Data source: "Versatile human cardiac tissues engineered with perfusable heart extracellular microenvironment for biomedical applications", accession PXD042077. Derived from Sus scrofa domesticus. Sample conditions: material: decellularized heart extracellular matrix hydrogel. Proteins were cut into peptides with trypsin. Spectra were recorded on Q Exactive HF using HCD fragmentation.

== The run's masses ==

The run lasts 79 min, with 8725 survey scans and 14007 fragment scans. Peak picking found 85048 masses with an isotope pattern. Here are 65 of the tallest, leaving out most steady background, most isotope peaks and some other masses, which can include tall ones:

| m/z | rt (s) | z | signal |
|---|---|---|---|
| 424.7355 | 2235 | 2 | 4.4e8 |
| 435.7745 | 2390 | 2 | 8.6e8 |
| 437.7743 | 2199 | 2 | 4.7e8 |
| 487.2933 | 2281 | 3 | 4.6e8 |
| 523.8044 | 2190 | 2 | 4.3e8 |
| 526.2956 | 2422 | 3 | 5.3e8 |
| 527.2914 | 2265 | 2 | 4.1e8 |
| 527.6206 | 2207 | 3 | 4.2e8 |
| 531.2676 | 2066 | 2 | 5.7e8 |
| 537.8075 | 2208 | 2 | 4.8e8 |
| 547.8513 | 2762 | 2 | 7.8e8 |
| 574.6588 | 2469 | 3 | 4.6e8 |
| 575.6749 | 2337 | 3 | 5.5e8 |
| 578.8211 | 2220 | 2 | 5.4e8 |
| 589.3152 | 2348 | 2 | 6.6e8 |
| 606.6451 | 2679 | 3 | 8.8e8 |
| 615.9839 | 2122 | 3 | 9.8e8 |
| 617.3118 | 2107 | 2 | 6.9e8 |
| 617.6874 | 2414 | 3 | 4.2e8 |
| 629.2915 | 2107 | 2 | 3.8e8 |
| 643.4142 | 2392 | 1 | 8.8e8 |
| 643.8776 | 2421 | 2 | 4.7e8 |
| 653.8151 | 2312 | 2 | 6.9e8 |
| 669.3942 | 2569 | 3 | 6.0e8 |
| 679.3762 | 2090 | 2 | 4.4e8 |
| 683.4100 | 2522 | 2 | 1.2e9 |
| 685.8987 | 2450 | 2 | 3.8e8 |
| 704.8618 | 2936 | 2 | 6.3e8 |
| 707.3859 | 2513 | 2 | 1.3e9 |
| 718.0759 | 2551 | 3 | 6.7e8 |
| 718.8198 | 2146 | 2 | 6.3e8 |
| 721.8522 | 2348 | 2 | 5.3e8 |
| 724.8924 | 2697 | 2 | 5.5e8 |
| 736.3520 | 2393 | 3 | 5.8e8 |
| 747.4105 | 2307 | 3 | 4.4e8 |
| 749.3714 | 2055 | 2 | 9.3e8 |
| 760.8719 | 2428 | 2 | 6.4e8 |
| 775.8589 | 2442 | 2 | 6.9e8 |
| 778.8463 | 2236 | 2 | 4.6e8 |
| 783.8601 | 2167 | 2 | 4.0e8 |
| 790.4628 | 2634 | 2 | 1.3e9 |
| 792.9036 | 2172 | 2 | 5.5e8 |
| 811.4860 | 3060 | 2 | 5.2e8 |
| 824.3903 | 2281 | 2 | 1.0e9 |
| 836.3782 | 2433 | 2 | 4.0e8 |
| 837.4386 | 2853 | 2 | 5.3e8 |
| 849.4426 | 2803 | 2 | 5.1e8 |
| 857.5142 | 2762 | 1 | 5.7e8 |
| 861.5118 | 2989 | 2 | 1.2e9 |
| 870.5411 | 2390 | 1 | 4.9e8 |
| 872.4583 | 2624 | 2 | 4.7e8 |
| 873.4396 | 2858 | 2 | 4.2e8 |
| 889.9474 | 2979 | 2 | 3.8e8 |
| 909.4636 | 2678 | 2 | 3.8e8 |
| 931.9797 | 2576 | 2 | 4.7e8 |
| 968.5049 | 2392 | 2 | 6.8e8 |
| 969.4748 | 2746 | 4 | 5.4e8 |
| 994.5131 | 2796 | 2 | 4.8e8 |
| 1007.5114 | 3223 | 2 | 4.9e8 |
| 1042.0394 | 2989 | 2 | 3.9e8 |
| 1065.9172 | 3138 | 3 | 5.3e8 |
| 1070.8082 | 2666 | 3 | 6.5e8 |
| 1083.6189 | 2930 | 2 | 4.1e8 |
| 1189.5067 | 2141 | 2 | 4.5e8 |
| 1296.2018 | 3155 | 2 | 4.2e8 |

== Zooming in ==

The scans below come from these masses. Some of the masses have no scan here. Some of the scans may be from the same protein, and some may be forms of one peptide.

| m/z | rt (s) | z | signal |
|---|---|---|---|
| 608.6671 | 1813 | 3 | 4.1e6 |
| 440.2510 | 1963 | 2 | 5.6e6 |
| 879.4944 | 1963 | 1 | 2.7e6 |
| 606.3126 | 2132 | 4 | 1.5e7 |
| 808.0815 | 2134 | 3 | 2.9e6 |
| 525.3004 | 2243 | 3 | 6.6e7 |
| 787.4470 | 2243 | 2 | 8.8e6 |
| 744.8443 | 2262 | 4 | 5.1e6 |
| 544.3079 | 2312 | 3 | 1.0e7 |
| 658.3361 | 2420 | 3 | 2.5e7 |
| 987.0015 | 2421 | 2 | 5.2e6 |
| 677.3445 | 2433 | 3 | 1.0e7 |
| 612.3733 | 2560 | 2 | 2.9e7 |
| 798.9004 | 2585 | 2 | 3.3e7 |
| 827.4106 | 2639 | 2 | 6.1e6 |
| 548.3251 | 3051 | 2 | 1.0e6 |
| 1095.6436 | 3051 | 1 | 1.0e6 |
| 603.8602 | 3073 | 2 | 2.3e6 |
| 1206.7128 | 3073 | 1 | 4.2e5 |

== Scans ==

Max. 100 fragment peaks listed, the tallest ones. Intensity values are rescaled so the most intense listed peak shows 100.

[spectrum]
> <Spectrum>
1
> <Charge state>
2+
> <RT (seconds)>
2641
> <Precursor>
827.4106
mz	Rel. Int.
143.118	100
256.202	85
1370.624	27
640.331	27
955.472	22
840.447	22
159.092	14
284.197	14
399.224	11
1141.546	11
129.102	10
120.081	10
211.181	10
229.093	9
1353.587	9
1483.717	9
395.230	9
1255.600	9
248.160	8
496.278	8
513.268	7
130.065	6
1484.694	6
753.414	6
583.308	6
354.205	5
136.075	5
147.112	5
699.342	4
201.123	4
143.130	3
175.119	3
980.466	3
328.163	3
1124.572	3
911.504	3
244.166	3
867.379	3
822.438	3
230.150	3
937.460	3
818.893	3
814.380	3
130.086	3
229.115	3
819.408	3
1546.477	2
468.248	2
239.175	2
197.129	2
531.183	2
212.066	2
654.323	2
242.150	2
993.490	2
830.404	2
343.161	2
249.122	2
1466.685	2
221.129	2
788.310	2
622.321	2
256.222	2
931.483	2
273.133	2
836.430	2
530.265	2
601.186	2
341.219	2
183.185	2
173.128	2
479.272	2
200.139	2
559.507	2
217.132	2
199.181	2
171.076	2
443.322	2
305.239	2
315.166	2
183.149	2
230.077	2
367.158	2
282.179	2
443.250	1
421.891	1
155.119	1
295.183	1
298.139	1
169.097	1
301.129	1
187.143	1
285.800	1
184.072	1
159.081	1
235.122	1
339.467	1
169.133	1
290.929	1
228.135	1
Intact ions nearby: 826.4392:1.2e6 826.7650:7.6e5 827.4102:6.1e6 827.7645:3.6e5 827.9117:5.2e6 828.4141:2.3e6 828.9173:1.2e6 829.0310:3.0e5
Match: (+57.02)-LLDNWDSLGSTFTK
Confidence: 80%
What each peak is: 147.112 (y1), 248.160 (y2), 395.230 (y3), 496.278 (y4), 583.308 (y5), 640.331 (y6), 753.414 (y7), 840.447 (y8), 955.472 (y9), 1141.546 (y10), 1255.600 (y11), 1370.624 (y12), 1483.717 (y13), 284.197 (b2), 399.224 (b3), 513.268 (b4), 699.342 (b5), 814.380 (b6), 129.102 (y1-H2O), 130.086 (y1-NH3), 230.150 (y2-H2O), 622.321 (y6-H2O), 822.438 (y8-H2O), 937.460 (y9-H2O), 1353.587 (y12-NH3), 1466.685 (y13-NH3), 143.118 (a1), 256.202 (a2), 818.893 (precursor-NH3²⁺), 173.128 (internal SL-CO), 201.123 (internal SL), 221.129 (internal TF-CO), 230.077 (internal DN), 249.122 (internal TF), 273.133 (internal NW-CO), 301.129 (internal NW), 343.161 (internal LDN), 531.183 (internal DNWD), 120.081 (imm. F), 159.092 (imm. W)

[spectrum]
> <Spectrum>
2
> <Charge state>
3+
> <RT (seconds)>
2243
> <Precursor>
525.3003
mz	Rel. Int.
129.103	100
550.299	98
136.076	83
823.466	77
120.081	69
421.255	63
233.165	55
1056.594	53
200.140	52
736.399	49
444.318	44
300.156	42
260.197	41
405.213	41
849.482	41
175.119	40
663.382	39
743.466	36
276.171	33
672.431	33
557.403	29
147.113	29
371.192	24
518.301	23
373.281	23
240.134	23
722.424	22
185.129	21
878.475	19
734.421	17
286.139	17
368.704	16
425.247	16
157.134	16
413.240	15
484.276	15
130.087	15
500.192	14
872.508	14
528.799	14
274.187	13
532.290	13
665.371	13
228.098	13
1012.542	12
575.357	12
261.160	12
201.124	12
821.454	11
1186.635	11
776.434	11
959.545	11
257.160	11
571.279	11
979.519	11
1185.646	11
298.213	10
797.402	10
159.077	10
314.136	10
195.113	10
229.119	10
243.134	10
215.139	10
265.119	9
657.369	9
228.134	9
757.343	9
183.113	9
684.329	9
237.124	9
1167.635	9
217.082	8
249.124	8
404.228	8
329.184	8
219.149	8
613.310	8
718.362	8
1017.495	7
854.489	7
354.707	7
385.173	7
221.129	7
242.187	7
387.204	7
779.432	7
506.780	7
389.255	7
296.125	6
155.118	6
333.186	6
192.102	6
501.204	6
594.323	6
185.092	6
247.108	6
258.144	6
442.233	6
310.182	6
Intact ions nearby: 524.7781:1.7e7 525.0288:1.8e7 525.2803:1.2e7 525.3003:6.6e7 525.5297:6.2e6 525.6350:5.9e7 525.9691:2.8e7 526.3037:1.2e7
Match: LFKEPSEADIALLK
Confidence: 99%
What each peak is: 147.113 (y1), 260.197 (y2), 373.281 (y3), 444.318 (y4), 557.403 (y5), 672.431 (y6), 743.466 (y7), 872.508 (y8), 959.545 (y9), 1056.594 (y10), 528.799 (y10²⁺), 1185.646 (y11), 657.369 (y12²⁺), 261.160 (b2), 389.255 (b3), 518.301 (b4), 1017.495 (b9), 129.103 (y1-H2O), 130.087 (y1-NH3), 242.187 (y2-H2O), 1167.635 (y11-H2O), 233.165 (a2), 296.125 (internal EPS-H2O), 298.213 (internal IAL), 300.156 (internal ADI), 314.136 (internal EPS), 371.192 (internal ADIA), 385.173 (internal PSEA), 387.204 (internal FKE-H2O), 405.213 (internal FKE), 413.240 (internal DIAL), 442.233 (internal KEPS), 120.081 (imm. F)

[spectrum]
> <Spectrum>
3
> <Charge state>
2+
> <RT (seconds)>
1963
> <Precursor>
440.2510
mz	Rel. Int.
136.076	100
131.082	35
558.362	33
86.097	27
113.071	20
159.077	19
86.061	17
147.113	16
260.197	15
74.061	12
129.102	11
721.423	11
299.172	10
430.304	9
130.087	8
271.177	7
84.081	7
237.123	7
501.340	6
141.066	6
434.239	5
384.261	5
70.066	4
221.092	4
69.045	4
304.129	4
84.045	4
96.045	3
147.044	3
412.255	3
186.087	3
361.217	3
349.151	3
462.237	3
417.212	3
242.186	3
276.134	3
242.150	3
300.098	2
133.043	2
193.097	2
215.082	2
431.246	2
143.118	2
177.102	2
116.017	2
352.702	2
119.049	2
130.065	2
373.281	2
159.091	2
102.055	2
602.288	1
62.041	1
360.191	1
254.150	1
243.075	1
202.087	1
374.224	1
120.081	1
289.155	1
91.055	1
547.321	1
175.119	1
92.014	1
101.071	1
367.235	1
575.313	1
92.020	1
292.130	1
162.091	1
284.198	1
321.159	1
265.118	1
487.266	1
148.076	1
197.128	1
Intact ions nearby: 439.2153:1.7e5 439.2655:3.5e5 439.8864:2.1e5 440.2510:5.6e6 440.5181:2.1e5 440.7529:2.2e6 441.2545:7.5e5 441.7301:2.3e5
Match: GTYGAGLLK
Confidence: 99%
What each peak is: 147.113 (y1), 260.197 (y2), 373.281 (y3), 430.304 (y4), 501.340 (y5), 558.362 (y6), 721.423 (y7), 361.217 (y7²⁺), 159.077 (b2), 129.102 (y1-H2O), 130.087 (y1-NH3), 242.186 (y2-H2O), 352.702 (y7-NH3²⁺), 141.066 (b2-H2O), 304.129 (b3-H2O), 602.288 (b7-H2O), 131.082 (a2), 431.246 (precursor-H2O²⁺), 186.087 (internal GAG), 193.097 (internal YG-CO), 221.092 (internal YG), 237.123 (internal TY-CO), 242.150 (internal AGL), 265.118 (internal TY), 284.198 (internal GLL), 292.130 (internal YGA), 299.172 (internal GAGL), 349.151 (internal YGAG), 74.061 (imm. T), 84.081 (imm. K-NH3), 86.097 (imm. L/I), 136.076 (imm. Y)

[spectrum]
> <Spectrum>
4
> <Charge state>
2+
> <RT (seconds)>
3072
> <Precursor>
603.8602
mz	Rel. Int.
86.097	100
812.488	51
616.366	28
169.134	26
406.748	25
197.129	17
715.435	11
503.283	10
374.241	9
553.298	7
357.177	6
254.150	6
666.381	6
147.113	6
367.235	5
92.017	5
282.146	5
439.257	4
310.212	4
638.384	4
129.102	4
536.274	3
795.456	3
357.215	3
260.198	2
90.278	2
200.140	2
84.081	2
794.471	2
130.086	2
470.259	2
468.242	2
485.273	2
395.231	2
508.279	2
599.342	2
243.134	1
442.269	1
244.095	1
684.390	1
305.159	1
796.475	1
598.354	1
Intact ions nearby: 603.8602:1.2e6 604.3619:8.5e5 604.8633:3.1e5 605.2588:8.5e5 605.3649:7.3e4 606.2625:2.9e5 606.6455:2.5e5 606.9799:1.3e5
Match: (-17.03)-QGLLPVLENLK
Confidence: 99%
What each peak is: 147.113 (y1), 260.198 (y2), 374.241 (y3), 503.283 (y4), 616.366 (y5), 715.435 (y6), 812.488 (y7), 406.748 (y7²⁺), 282.146 (b3), 395.231 (b4), 129.102 (y1-H2O), 130.086 (y1-NH3), 357.215 (y3-NH3), 485.273 (y4-H2O), 598.354 (y5-H2O), 599.342 (y5-NH3), 794.471 (y7-H2O), 795.456 (y7-NH3), 254.150 (a3), 367.235 (a4), 169.134 (internal PV-CO), 197.129 (internal PV), 243.134 (internal LE), 244.095 (internal EN), 310.212 (internal LPV), 357.177 (internal LEN), 439.257 (internal PVLE), 470.259 (internal LENL), 553.298 (internal PVLEN), 666.381 (internal PVLENL), 84.081 (imm. K-NH3), 86.097 (imm. L/I)

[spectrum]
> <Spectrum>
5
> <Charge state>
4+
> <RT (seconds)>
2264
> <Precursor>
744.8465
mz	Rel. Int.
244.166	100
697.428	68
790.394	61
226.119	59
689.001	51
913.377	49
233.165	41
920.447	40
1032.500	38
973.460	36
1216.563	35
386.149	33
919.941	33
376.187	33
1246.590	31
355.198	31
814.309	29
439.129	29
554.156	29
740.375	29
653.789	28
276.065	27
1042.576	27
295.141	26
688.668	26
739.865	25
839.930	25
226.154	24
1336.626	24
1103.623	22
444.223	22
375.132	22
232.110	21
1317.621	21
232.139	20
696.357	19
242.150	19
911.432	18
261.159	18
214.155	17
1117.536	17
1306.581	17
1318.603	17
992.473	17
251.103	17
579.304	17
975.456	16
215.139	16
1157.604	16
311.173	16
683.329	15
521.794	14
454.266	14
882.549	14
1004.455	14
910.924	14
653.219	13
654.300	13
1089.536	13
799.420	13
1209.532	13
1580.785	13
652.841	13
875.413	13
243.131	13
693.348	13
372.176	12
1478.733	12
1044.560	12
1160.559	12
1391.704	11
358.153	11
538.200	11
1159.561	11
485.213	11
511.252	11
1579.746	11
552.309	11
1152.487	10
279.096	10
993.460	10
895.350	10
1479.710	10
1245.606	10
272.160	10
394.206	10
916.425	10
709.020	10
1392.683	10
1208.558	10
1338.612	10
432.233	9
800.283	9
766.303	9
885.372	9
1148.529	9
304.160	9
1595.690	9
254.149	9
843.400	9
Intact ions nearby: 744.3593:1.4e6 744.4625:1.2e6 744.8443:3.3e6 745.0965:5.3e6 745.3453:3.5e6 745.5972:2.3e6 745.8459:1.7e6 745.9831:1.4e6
Match: LFDYC(+57.02)DVPQC(+57.02)VTSSFDC(+57.02)GKPKVEPK
Confidence: 99%
What each peak is: 244.166 (y2), 697.428 (y6), 882.549 (y8), 1042.576 (y9), 521.794 (y9²⁺), 1157.604 (y10), 579.304 (y10²⁺), 652.841 (y11²⁺), 1391.704 (y12), 696.357 (y12²⁺), 1478.733 (y13), 739.865 (y13²⁺), 790.394 (y14²⁺), 839.930 (y15²⁺), 919.941 (y16²⁺), 1032.500 (y18²⁺), 688.668 (y18³⁺), 261.159 (b2), 376.187 (b3), 814.309 (b6), 913.377 (b7), 226.154 (y2-H2O), 355.198 (y3-H2O), 454.266 (y4-H2O), 911.432 (y16-NH3²⁺), 975.456 (y17-NH3²⁺), 233.165 (a2), 375.132 (internal C(+57.02)DV), 386.149 (internal PQC(+57.02)), 439.129 (internal DYC(+57.02)), 538.200 (internal YC(+57.02)DV), 554.156 (internal DYC(+57.02)D), 689.001 (y18³⁺ isotope), 920.447 (y16²⁺ isotope)
Apparently also in the isolation window: IEELEEEIEAER, charge 2, m/z 744.86; its peaks: 304.160 (y2), 372.176 (b3), 875.413 (y7), 1004.455 (y8), 1117.536 (y9), 1246.590 (y10)

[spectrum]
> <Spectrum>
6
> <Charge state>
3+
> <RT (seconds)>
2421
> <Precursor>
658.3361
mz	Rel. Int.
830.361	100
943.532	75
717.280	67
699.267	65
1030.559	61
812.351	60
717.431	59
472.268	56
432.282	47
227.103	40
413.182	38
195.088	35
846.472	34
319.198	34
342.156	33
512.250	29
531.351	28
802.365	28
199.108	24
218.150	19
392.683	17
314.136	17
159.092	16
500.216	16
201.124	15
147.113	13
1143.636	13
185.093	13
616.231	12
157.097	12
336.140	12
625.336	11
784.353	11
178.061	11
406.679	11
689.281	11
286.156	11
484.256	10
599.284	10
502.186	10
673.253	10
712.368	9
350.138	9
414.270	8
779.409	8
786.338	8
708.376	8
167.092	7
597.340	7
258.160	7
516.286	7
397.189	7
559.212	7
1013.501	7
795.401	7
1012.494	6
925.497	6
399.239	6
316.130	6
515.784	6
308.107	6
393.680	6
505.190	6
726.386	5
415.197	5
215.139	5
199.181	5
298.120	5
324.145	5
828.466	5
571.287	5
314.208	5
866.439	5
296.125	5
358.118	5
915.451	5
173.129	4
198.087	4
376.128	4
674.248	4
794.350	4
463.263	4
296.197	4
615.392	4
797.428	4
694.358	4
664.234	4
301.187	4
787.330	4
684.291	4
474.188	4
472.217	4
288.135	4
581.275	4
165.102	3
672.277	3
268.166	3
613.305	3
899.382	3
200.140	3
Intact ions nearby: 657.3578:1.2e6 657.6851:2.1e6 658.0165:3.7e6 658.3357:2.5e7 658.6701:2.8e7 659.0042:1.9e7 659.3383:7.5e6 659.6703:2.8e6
Match: GHFC(+57.02)GGTLISPEWVLTAK
Confidence: 99%
What each peak is: 147.113 (y1), 218.150 (y2), 319.198 (y3), 432.282 (y4), 531.351 (y5), 717.431 (y6), 846.472 (y7), 943.532 (y8), 472.268 (y8²⁺), 1030.559 (y9), 515.784 (y9²⁺), 1143.636 (y10), 195.088 (b2), 342.156 (b3), 502.186 (b4), 559.212 (b5), 616.231 (b6), 717.280 (b7), 830.361 (b8), 200.140 (y2-H2O), 201.124 (y2-NH3), 301.187 (y3-H2O), 414.270 (y4-H2O), 828.466 (y7-H2O), 463.263 (y8-H2O²⁺), 324.145 (b3-H2O), 699.267 (b7-H2O), 350.138 (b7-H2O²⁺), 812.351 (b8-H2O), 406.679 (b8-H2O²⁺), 167.092 (a2), 689.281 (a7), 802.365 (a8), 157.097 (internal SP-CO), 185.093 (internal SP), 199.108 (internal PE-CO), 215.139 (internal TL), 227.103 (internal PE), 258.160 (internal WV-CO), 286.156 (internal WV), 288.135 (internal EW-CO), 296.125 (internal SPE-H2O), 296.197 (internal LIS-H2O), 298.120 (internal EW-H2O), 308.107 (internal FC(+57.02)), 314.136 (internal SPE), 314.208 (internal LIS), 316.130 (internal EW), 376.128 (internal C(+57.02)GGT), 397.189 (internal EWV-H2O), 399.239 (internal WVL), 413.182 (internal PEW), 415.197 (internal EWV), 500.216 (internal SPEW), 512.250 (internal PEWV), 625.336 (internal PEWVL), 726.386 (internal PEWVLT), 159.092 (imm. W), 516.286 (y9²⁺ isotope)

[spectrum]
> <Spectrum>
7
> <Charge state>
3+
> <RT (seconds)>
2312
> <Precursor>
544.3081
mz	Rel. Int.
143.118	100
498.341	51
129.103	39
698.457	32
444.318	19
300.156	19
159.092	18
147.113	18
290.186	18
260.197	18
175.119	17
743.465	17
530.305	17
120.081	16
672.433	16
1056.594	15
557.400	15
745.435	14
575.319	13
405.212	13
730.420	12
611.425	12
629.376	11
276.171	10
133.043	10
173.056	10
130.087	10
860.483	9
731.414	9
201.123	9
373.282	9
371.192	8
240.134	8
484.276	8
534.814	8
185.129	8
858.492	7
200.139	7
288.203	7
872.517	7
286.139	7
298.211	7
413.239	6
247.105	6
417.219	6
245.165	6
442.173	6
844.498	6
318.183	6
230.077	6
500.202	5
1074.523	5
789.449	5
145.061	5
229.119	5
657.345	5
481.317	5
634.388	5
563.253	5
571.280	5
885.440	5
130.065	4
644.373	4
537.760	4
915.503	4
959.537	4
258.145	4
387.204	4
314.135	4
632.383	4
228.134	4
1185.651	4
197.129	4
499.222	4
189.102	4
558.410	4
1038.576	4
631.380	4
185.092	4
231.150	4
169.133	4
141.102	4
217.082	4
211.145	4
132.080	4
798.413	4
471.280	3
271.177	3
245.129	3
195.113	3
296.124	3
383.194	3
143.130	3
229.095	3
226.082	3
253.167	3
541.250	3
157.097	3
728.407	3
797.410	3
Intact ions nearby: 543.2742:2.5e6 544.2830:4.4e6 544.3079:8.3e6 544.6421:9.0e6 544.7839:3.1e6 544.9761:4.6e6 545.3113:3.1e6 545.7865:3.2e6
Relative to scan 2, the neutral mass is about 57.02 Da heavier. Recurring here: scan 2's y4, y5, y6, y7, y8, y9, y10 and y11. Shifted by that mass: scan 2's b2 to 318.183, b4 to 575.319, b9 to 1074.523.
Match: (+57.02)-LFKEPSEADIALLK
Confidence: 70%
What each peak is: 147.113 (y1), 260.197 (y2), 373.282 (y3), 444.318 (y4), 557.400 (y5), 672.433 (y6), 743.465 (y7), 872.517 (y8), 959.537 (y9), 1056.594 (y10), 1185.651 (y11), 318.183 (b2), 575.319 (b4), 1074.523 (b9), 537.760 (b9²⁺), 129.103 (y1-H2O), 130.087 (y1-NH3), 1038.576 (y10-H2O), 143.118 (a1), 290.186 (a2), 296.124 (internal EPS-H2O), 298.211 (internal IAL), 300.156 (internal ADI), 314.135 (internal EPS), 371.192 (internal ADIA), 387.204 (internal FKE-H2O), 405.212 (internal FKE), 413.239 (internal DIAL), 500.202 (internal PSEAD), 120.081 (imm. F)

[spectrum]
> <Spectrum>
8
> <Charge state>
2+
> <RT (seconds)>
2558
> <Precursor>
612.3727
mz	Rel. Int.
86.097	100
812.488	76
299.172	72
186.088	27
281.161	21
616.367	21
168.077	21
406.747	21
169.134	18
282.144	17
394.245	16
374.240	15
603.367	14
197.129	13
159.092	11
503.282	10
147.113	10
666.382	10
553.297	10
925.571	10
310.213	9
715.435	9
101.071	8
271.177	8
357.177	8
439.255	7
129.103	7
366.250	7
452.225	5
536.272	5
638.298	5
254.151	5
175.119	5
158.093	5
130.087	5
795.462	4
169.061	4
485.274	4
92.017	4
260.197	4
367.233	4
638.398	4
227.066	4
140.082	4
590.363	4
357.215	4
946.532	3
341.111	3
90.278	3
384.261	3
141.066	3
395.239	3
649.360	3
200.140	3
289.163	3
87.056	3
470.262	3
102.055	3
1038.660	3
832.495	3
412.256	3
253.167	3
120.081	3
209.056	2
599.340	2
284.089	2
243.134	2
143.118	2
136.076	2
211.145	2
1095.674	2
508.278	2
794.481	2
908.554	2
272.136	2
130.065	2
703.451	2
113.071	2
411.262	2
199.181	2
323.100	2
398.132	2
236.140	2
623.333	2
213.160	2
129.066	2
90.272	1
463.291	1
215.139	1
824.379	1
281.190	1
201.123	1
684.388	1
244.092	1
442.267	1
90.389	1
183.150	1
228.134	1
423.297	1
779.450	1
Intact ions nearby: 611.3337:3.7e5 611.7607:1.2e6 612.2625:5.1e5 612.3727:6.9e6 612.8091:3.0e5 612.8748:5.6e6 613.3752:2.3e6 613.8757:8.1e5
Against scan 4, the neutral mass is about 17.03 Da heavier. The peaks in common include that scan's y1, y2, y3, y4, y5, y6, y7 and y7²⁺. Shifted by that mass: scan 4's b3 to 299.172, b4 to 412.256.
Match: QGLLPVLENLK
Confidence: 99%
What each peak is: 147.113 (y1), 260.197 (y2), 374.240 (y3), 503.282 (y4), 616.367 (y5), 715.435 (y6), 812.488 (y7), 406.747 (y7²⁺), 925.571 (y8), 463.291 (y8²⁺), 1038.660 (y9), 1095.674 (y10), 186.088 (b2), 299.172 (b3), 412.256 (b4), 129.103 (y1-H2O), 130.087 (y1-NH3), 357.215 (y3-NH3), 485.274 (y4-H2O), 599.340 (y5-NH3), 794.481 (y7-H2O), 795.462 (y7-NH3), 908.554 (y8-NH3), 168.077 (b2-H2O), 169.061 (b2-NH3), 281.161 (b3-H2O), 282.144 (b3-NH3), 394.245 (b4-H2O), 590.363 (b6-H2O), 703.451 (b7-H2O), 832.495 (b8-H2O), 946.532 (b9-H2O), 101.071 (a1), 158.093 (a2), 271.177 (a3), 384.261 (a4), 603.367 (precursor-H2O²⁺), 169.134 (internal PV-CO), 183.150 (internal LP-CO), 197.129 (internal PV), 200.140 (internal NL-CO), 211.145 (internal LP), 213.160 (internal VL), 215.139 (internal LE-CO), 228.134 (internal NL), 243.134 (internal LE), 244.092 (internal EN), 310.213 (internal LPV), 357.177 (internal LEN), 423.297 (internal LLPV), 439.255 (internal PVLE), 470.262 (internal LENL), 553.297 (internal PVLEN), 666.382 (internal PVLENL), 86.097 (imm. L/I), 87.056 (imm. N), 102.055 (imm. E)

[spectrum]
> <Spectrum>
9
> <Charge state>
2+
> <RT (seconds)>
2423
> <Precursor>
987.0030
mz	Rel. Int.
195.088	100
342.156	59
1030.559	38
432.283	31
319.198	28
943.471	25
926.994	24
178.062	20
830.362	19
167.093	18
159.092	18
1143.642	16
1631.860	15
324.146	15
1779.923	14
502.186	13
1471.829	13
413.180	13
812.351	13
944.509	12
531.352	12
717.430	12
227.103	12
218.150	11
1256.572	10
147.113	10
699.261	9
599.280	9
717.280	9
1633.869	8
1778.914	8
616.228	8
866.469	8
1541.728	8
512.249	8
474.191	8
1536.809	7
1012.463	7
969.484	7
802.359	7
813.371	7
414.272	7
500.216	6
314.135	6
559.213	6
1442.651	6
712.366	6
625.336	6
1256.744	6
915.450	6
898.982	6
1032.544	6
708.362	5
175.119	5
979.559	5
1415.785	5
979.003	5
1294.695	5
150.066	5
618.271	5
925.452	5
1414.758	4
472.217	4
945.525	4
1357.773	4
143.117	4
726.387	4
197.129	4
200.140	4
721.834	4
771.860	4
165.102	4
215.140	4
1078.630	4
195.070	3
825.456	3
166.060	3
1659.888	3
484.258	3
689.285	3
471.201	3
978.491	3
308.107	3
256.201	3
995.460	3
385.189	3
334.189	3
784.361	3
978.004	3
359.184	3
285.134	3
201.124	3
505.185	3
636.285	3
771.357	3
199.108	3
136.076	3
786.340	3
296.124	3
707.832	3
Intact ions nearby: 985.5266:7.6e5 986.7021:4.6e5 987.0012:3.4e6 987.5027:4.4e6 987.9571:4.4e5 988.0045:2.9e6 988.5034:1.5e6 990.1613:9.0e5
Same neutral mass as scan 6, in a different charge state and at about the same time. Shared peaks include that scan's y1, y2, y3, y4, y5, y6, y9 and y10.
Match: GHFC(+57.02)GGTLISPEWVLTAK
Confidence: 99%
What each peak is: 147.113 (y1), 218.150 (y2), 319.198 (y3), 432.283 (y4), 531.352 (y5), 717.430 (y6), 1030.559 (y9), 1143.642 (y10), 1256.744 (y11), 1357.773 (y12), 1471.829 (y14), 1631.860 (y15), 1778.914 (y16), 195.088 (b2), 342.156 (b3), 502.186 (b4), 559.213 (b5), 616.228 (b6), 717.280 (b7), 830.362 (b8), 1256.572 (b12), 1442.651 (b13), 721.834 (b13²⁺), 1541.728 (b14), 771.357 (b14²⁺), 200.140 (y2-H2O), 201.124 (y2-NH3), 414.272 (y4-H2O), 324.146 (b3-H2O), 699.261 (b7-H2O), 812.351 (b8-H2O), 1012.463 (b10-H2O), 167.093 (a2), 474.191 (a4), 689.285 (a7), 978.004 (precursor-H2O²⁺), 978.491 (precursor-NH3²⁺), 197.129 (internal TL-H2O), 199.108 (internal PE-CO), 215.140 (internal TL), 227.103 (internal PE), 285.134 (internal HF), 296.124 (internal SPE-H2O), 308.107 (internal FC(+57.02)), 314.135 (internal SPE), 413.180 (internal PEW), 500.216 (internal SPEW), 512.249 (internal PEWV), 625.336 (internal PEWVL), 726.387 (internal PEWVLT), 159.092 (imm. W), 771.860 (b14²⁺ isotope), 1779.923 (y16 isotope)

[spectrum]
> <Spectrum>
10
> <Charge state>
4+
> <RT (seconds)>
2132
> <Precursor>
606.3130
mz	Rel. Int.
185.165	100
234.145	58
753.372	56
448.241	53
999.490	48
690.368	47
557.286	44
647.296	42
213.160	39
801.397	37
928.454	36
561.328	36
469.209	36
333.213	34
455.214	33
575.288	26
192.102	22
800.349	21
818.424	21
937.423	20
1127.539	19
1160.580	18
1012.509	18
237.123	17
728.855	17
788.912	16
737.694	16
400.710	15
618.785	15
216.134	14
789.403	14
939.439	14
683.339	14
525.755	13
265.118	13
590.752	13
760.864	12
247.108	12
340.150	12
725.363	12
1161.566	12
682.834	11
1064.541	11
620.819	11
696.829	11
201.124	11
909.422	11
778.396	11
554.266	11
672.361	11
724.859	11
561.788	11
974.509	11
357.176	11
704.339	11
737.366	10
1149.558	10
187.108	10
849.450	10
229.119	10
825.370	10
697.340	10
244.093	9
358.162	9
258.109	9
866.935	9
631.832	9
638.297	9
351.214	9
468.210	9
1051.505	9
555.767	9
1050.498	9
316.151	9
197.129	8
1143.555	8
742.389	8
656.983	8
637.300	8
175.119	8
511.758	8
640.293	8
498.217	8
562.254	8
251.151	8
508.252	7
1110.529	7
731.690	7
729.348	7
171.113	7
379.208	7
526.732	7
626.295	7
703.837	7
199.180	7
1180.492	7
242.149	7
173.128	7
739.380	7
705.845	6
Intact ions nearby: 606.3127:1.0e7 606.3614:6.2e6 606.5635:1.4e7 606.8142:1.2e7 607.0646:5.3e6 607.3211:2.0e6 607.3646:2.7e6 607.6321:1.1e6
Match: VILGAHEEYHLGEGVQEIDVSK
Confidence: 99%
What each peak is: 234.145 (y2), 333.213 (y3), 448.241 (y4), 561.328 (y5), 690.368 (y6), 818.424 (y7), 974.509 (y9), 1160.580 (y11), 656.983 (y17³⁺), 737.366 (y20³⁺), 213.160 (b2), 849.450 (b8), 1012.509 (b9), 1149.558 (b10), 575.288 (b10²⁺), 631.832 (b11²⁺), 724.859 (b13²⁺), 753.372 (b14²⁺), 866.935 (b16²⁺), 697.340 (b19³⁺), 216.134 (y2-H2O), 672.361 (y6-H2O), 801.397 (y7-NH3), 400.710 (y7-H2O²⁺), 1143.555 (y11-NH3), 778.396 (y14-H2O²⁺), 185.165 (a2), 171.113 (internal LG), 187.108 (internal VS), 201.124 (internal ID-CO), 229.119 (internal ID), 242.149 (internal LGA), 244.093 (internal GEG), 251.151 (internal HL), 258.109 (internal QE), 340.150 (internal EID-H2O), 357.176 (internal VQE), 358.162 (internal EID), 379.208 (internal LGAH), 725.363 (b13²⁺ isotope), 737.694 (y20³⁺ isotope)

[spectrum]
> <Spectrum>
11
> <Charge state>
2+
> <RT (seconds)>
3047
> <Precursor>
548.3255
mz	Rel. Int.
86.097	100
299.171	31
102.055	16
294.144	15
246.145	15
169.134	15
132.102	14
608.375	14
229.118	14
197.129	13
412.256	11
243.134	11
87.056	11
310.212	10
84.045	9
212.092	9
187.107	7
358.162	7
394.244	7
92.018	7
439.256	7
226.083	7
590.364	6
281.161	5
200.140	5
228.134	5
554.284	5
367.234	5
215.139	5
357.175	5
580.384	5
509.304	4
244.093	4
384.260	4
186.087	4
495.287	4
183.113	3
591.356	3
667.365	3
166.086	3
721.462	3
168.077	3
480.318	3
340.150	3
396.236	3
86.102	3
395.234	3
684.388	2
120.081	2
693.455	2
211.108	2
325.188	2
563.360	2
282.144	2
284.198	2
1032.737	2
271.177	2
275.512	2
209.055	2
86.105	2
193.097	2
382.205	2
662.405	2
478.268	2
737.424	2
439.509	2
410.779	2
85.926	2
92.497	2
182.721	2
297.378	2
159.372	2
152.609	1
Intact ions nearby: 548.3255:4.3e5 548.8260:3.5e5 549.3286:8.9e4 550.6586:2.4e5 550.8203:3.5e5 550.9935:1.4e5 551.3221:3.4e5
Compared with scan 8, this peptide measures about 128.09 Da lighter. The peaks in common include scan 8's b2, b3 and b4. Moved by the same mass: that scan's y2 to 132.102 (y1 here), y3 to 246.145 (y2 here), y7 to 684.388 (y6 here).
Match: QGLLPVLENL
Confidence: 99%
What each peak is: 132.102 (y1), 246.145 (y2), 684.388 (y6), 186.087 (b2), 299.171 (b3), 412.256 (b4), 509.304 (b5), 608.375 (b6), 721.462 (b7), 228.134 (y2-H2O), 229.118 (y2-NH3), 357.175 (y3-H2O), 358.162 (y3-NH3), 667.365 (y6-NH3), 168.077 (b2-H2O), 281.161 (b3-H2O), 282.144 (b3-NH3), 394.244 (b4-H2O), 590.364 (b6-H2O), 591.356 (b6-NH3), 271.177 (a3), 384.260 (a4), 580.384 (a6), 169.134 (internal PV-CO), 197.129 (internal PV), 215.139 (internal LE-CO), 226.083 (internal EN-H2O), 243.134 (internal LE), 244.093 (internal EN), 284.198 (internal GLL), 310.212 (internal LPV), 439.256 (internal PVLE), 84.045 (imm. E-H2O), 86.097 (imm. L/I), 87.056 (imm. N), 102.055 (imm. E)

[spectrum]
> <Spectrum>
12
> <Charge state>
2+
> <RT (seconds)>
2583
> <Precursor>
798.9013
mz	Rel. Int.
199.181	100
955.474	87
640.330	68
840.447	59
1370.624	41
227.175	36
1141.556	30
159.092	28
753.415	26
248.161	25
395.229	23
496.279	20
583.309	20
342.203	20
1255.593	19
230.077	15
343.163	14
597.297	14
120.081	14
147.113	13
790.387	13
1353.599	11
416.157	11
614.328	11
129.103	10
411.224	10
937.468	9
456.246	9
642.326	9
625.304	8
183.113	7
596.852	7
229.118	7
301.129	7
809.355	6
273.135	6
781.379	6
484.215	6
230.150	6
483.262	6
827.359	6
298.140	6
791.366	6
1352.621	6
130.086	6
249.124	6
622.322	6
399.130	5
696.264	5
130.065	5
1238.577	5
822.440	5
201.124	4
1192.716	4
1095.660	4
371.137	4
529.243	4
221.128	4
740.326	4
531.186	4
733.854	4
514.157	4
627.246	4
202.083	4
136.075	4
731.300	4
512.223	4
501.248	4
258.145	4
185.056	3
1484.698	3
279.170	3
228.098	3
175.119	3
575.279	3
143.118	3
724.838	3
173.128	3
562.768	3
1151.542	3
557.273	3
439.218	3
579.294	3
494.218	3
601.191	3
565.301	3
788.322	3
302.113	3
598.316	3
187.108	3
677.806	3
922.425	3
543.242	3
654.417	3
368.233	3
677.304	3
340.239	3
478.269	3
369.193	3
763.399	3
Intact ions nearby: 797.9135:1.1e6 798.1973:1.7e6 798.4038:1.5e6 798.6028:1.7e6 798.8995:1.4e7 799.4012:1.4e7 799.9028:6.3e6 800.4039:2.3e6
Match: LLDNWDSLGSTFTK
Confidence: 99%
What each peak is: 147.113 (y1), 248.161 (y2), 395.229 (y3), 496.279 (y4), 583.309 (y5), 640.330 (y6), 753.415 (y7), 840.447 (y8), 955.474 (y9), 1141.556 (y10), 1255.593 (y11), 1370.624 (y12), 227.175 (b2), 342.203 (b3), 456.246 (b4), 642.326 (b5), 129.103 (y1-H2O), 130.086 (y1-NH3), 230.150 (y2-H2O), 478.269 (y4-H2O), 565.301 (y5-H2O), 622.322 (y6-H2O), 822.440 (y8-H2O), 937.468 (y9-H2O), 562.768 (y10-NH3²⁺), 1238.577 (y11-NH3), 1352.621 (y12-H2O), 1353.599 (y12-NH3), 677.304 (y12-NH3²⁺), 439.218 (b4-NH3), 625.304 (b5-NH3), 740.326 (b6-NH3), 827.359 (b7-NH3), 199.181 (a2), 614.328 (a5), 790.387 (precursor-NH3²⁺), 173.128 (internal SL-CO), 183.113 (internal SL-H2O), 201.124 (internal SL), 202.083 (internal DN-CO), 221.128 (internal TF-CO), 229.118 (internal LD), 230.077 (internal DN), 249.124 (internal TF), 258.145 (internal SLG), 273.135 (internal NW-CO), 301.129 (internal NW), 302.113 (internal WD), 343.163 (internal LDN), 416.157 (internal DNW), 529.243 (internal LDNW), 531.186 (internal DNWD), 120.081 (imm. F), 159.092 (imm. W), 677.806 (y12-NH3²⁺ isotope)

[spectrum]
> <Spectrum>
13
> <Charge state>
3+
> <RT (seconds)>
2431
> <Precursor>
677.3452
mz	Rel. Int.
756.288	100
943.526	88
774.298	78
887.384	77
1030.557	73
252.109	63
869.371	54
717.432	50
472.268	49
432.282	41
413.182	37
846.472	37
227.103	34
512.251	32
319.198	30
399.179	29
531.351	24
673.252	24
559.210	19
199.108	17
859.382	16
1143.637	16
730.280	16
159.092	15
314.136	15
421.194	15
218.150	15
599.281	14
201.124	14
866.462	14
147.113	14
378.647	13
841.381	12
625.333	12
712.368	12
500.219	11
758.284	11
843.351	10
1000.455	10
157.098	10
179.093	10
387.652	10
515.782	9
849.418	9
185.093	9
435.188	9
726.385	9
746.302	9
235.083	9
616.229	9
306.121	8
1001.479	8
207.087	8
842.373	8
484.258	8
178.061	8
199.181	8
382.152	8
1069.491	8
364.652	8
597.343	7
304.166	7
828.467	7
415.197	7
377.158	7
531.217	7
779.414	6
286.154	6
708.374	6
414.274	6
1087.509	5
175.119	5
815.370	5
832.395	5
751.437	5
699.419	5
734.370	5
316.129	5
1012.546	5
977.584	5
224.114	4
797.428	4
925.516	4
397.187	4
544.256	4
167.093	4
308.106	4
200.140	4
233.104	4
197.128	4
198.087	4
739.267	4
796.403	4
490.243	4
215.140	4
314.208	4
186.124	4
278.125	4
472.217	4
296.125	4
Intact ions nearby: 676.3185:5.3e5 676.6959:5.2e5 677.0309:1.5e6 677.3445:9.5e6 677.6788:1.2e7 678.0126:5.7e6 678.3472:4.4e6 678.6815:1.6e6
Compared with scan 9, this peptide measures about 57.02 Da heavier. The peaks in common include scan 9's y1, y2, y3, y4, y5, y6, y9 and y10. Moved by the same mass: that scan's b2 to 252.109, b3 to 399.179, b4 to 559.210, b5 to 616.229, b6 to 673.252.
Match: (+57.02)-GHFC(+57.02)GGTLISPEWVLTAK
Confidence: 60%
Close rivals: GH(+57.02)FC(+57.02)GGTLISPEWVLTAK (prob. 10%)
The site of the modification is ambiguous.
What each peak is (best match): 147.113 (y1), 218.150 (y2), 319.198 (y3), 432.282 (y4), 531.351 (y5), 717.432 (y6), 846.472 (y7), 943.526 (y8), 472.268 (y8²⁺), 1030.557 (y9), 515.782 (y9²⁺), 1143.637 (y10), 252.109 (b2), 399.179 (b3), 559.210 (b4), 616.229 (b5), 673.252 (b6), 774.298 (b7), 387.652 (b7²⁺), 887.384 (b8), 1087.509 (b10), 544.256 (b10²⁺), 200.140 (y2-H2O), 201.124 (y2-NH3), 414.274 (y4-H2O), 699.419 (y6-H2O), 828.467 (y7-H2O), 925.516 (y8-H2O), 1012.546 (y9-H2O), 756.288 (b7-H2O), 378.647 (b7-H2O²⁺), 869.371 (b8-H2O), 435.188 (b8-H2O²⁺), 1069.491 (b10-H2O), 224.114 (a2), 531.217 (a4), 746.302 (a7), 157.098 (internal SP-CO), 185.093 (internal SP), 197.128 (internal TL-H2O), 199.108 (internal PE-CO), 215.140 (internal TL), 227.103 (internal PE), 286.154 (internal WV), 296.125 (internal SPE-H2O), 308.106 (internal FC(+57.02)), 314.136 (internal SPE), 314.208 (internal LIS), 316.129 (internal EW), 397.187 (internal EWV-H2O), 413.182 (internal PEW), 415.197 (internal EWV), 512.251 (internal PEWV), 625.333 (internal PEWVL), 726.385 (internal PEWVLT), 159.092 (imm. W)

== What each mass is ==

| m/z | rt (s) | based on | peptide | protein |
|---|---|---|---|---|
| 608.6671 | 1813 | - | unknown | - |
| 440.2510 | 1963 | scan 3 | GTYGAGLLK | PLG |
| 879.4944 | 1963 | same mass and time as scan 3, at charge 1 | GTYGAGLLK | PLG |
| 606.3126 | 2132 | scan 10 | VILGAHEEYHLGEGVQEIDVSK | PLG |
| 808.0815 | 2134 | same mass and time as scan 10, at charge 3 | VILGAHEEYHLGEGVQEIDVSK | PLG |
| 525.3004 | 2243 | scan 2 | LFKEPSEADIALLK | PLG |
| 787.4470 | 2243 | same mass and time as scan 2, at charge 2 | LFKEPSEADIALLK | PLG |
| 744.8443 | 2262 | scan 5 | LFDYC(+57.02)DVPQC(+57.02)VTSSFDC(+57.02)GKPKVEPK | PLG |
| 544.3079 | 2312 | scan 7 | (+57.02)-LFKEPSEADIALLK (uncertain) | PLG, if the peptide is right |
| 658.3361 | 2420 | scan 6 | GHFC(+57.02)GGTLISPEWVLTAK | PLG |
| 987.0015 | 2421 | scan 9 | GHFC(+57.02)GGTLISPEWVLTAK | PLG |
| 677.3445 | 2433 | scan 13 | (+57.02)-GHFC(+57.02)GGTLISPEWVLTAK (uncertain) | PLG, if the peptide is right |
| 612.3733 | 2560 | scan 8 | QGLLPVLENLK | APOA1 |
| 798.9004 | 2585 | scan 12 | LLDNWDSLGSTFTK | APOA1 |
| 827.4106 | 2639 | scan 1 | (+57.02)-LLDNWDSLGSTFTK (uncertain) | APOA1, if the peptide is right |
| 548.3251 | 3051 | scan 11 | QGLLPVLENL | APOA1 |
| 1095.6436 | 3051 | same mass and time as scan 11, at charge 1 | QGLLPVLENL | APOA1 |
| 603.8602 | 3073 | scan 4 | (-17.03)-QGLLPVLENLK | APOA1 |
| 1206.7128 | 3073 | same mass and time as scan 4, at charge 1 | (-17.03)-QGLLPVLENLK | APOA1 |

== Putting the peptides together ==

- Scans 2, 3, 5, 6, 9 and 10: 5 peptides of Plasminogen (PLG, P06867). These scans cover residues 550-574, 603-620, 634-669 and 708-716 of its 809 residues. Scans 7 and 13 may belong here too.
- Scans 4, 8, 11 and 12: 3 peptides of Apolipoprotein A-I (APOA1, P18648). These scans cover residues 69-82 and 238-248 of its 265 residues. Scan 1 may belong here too.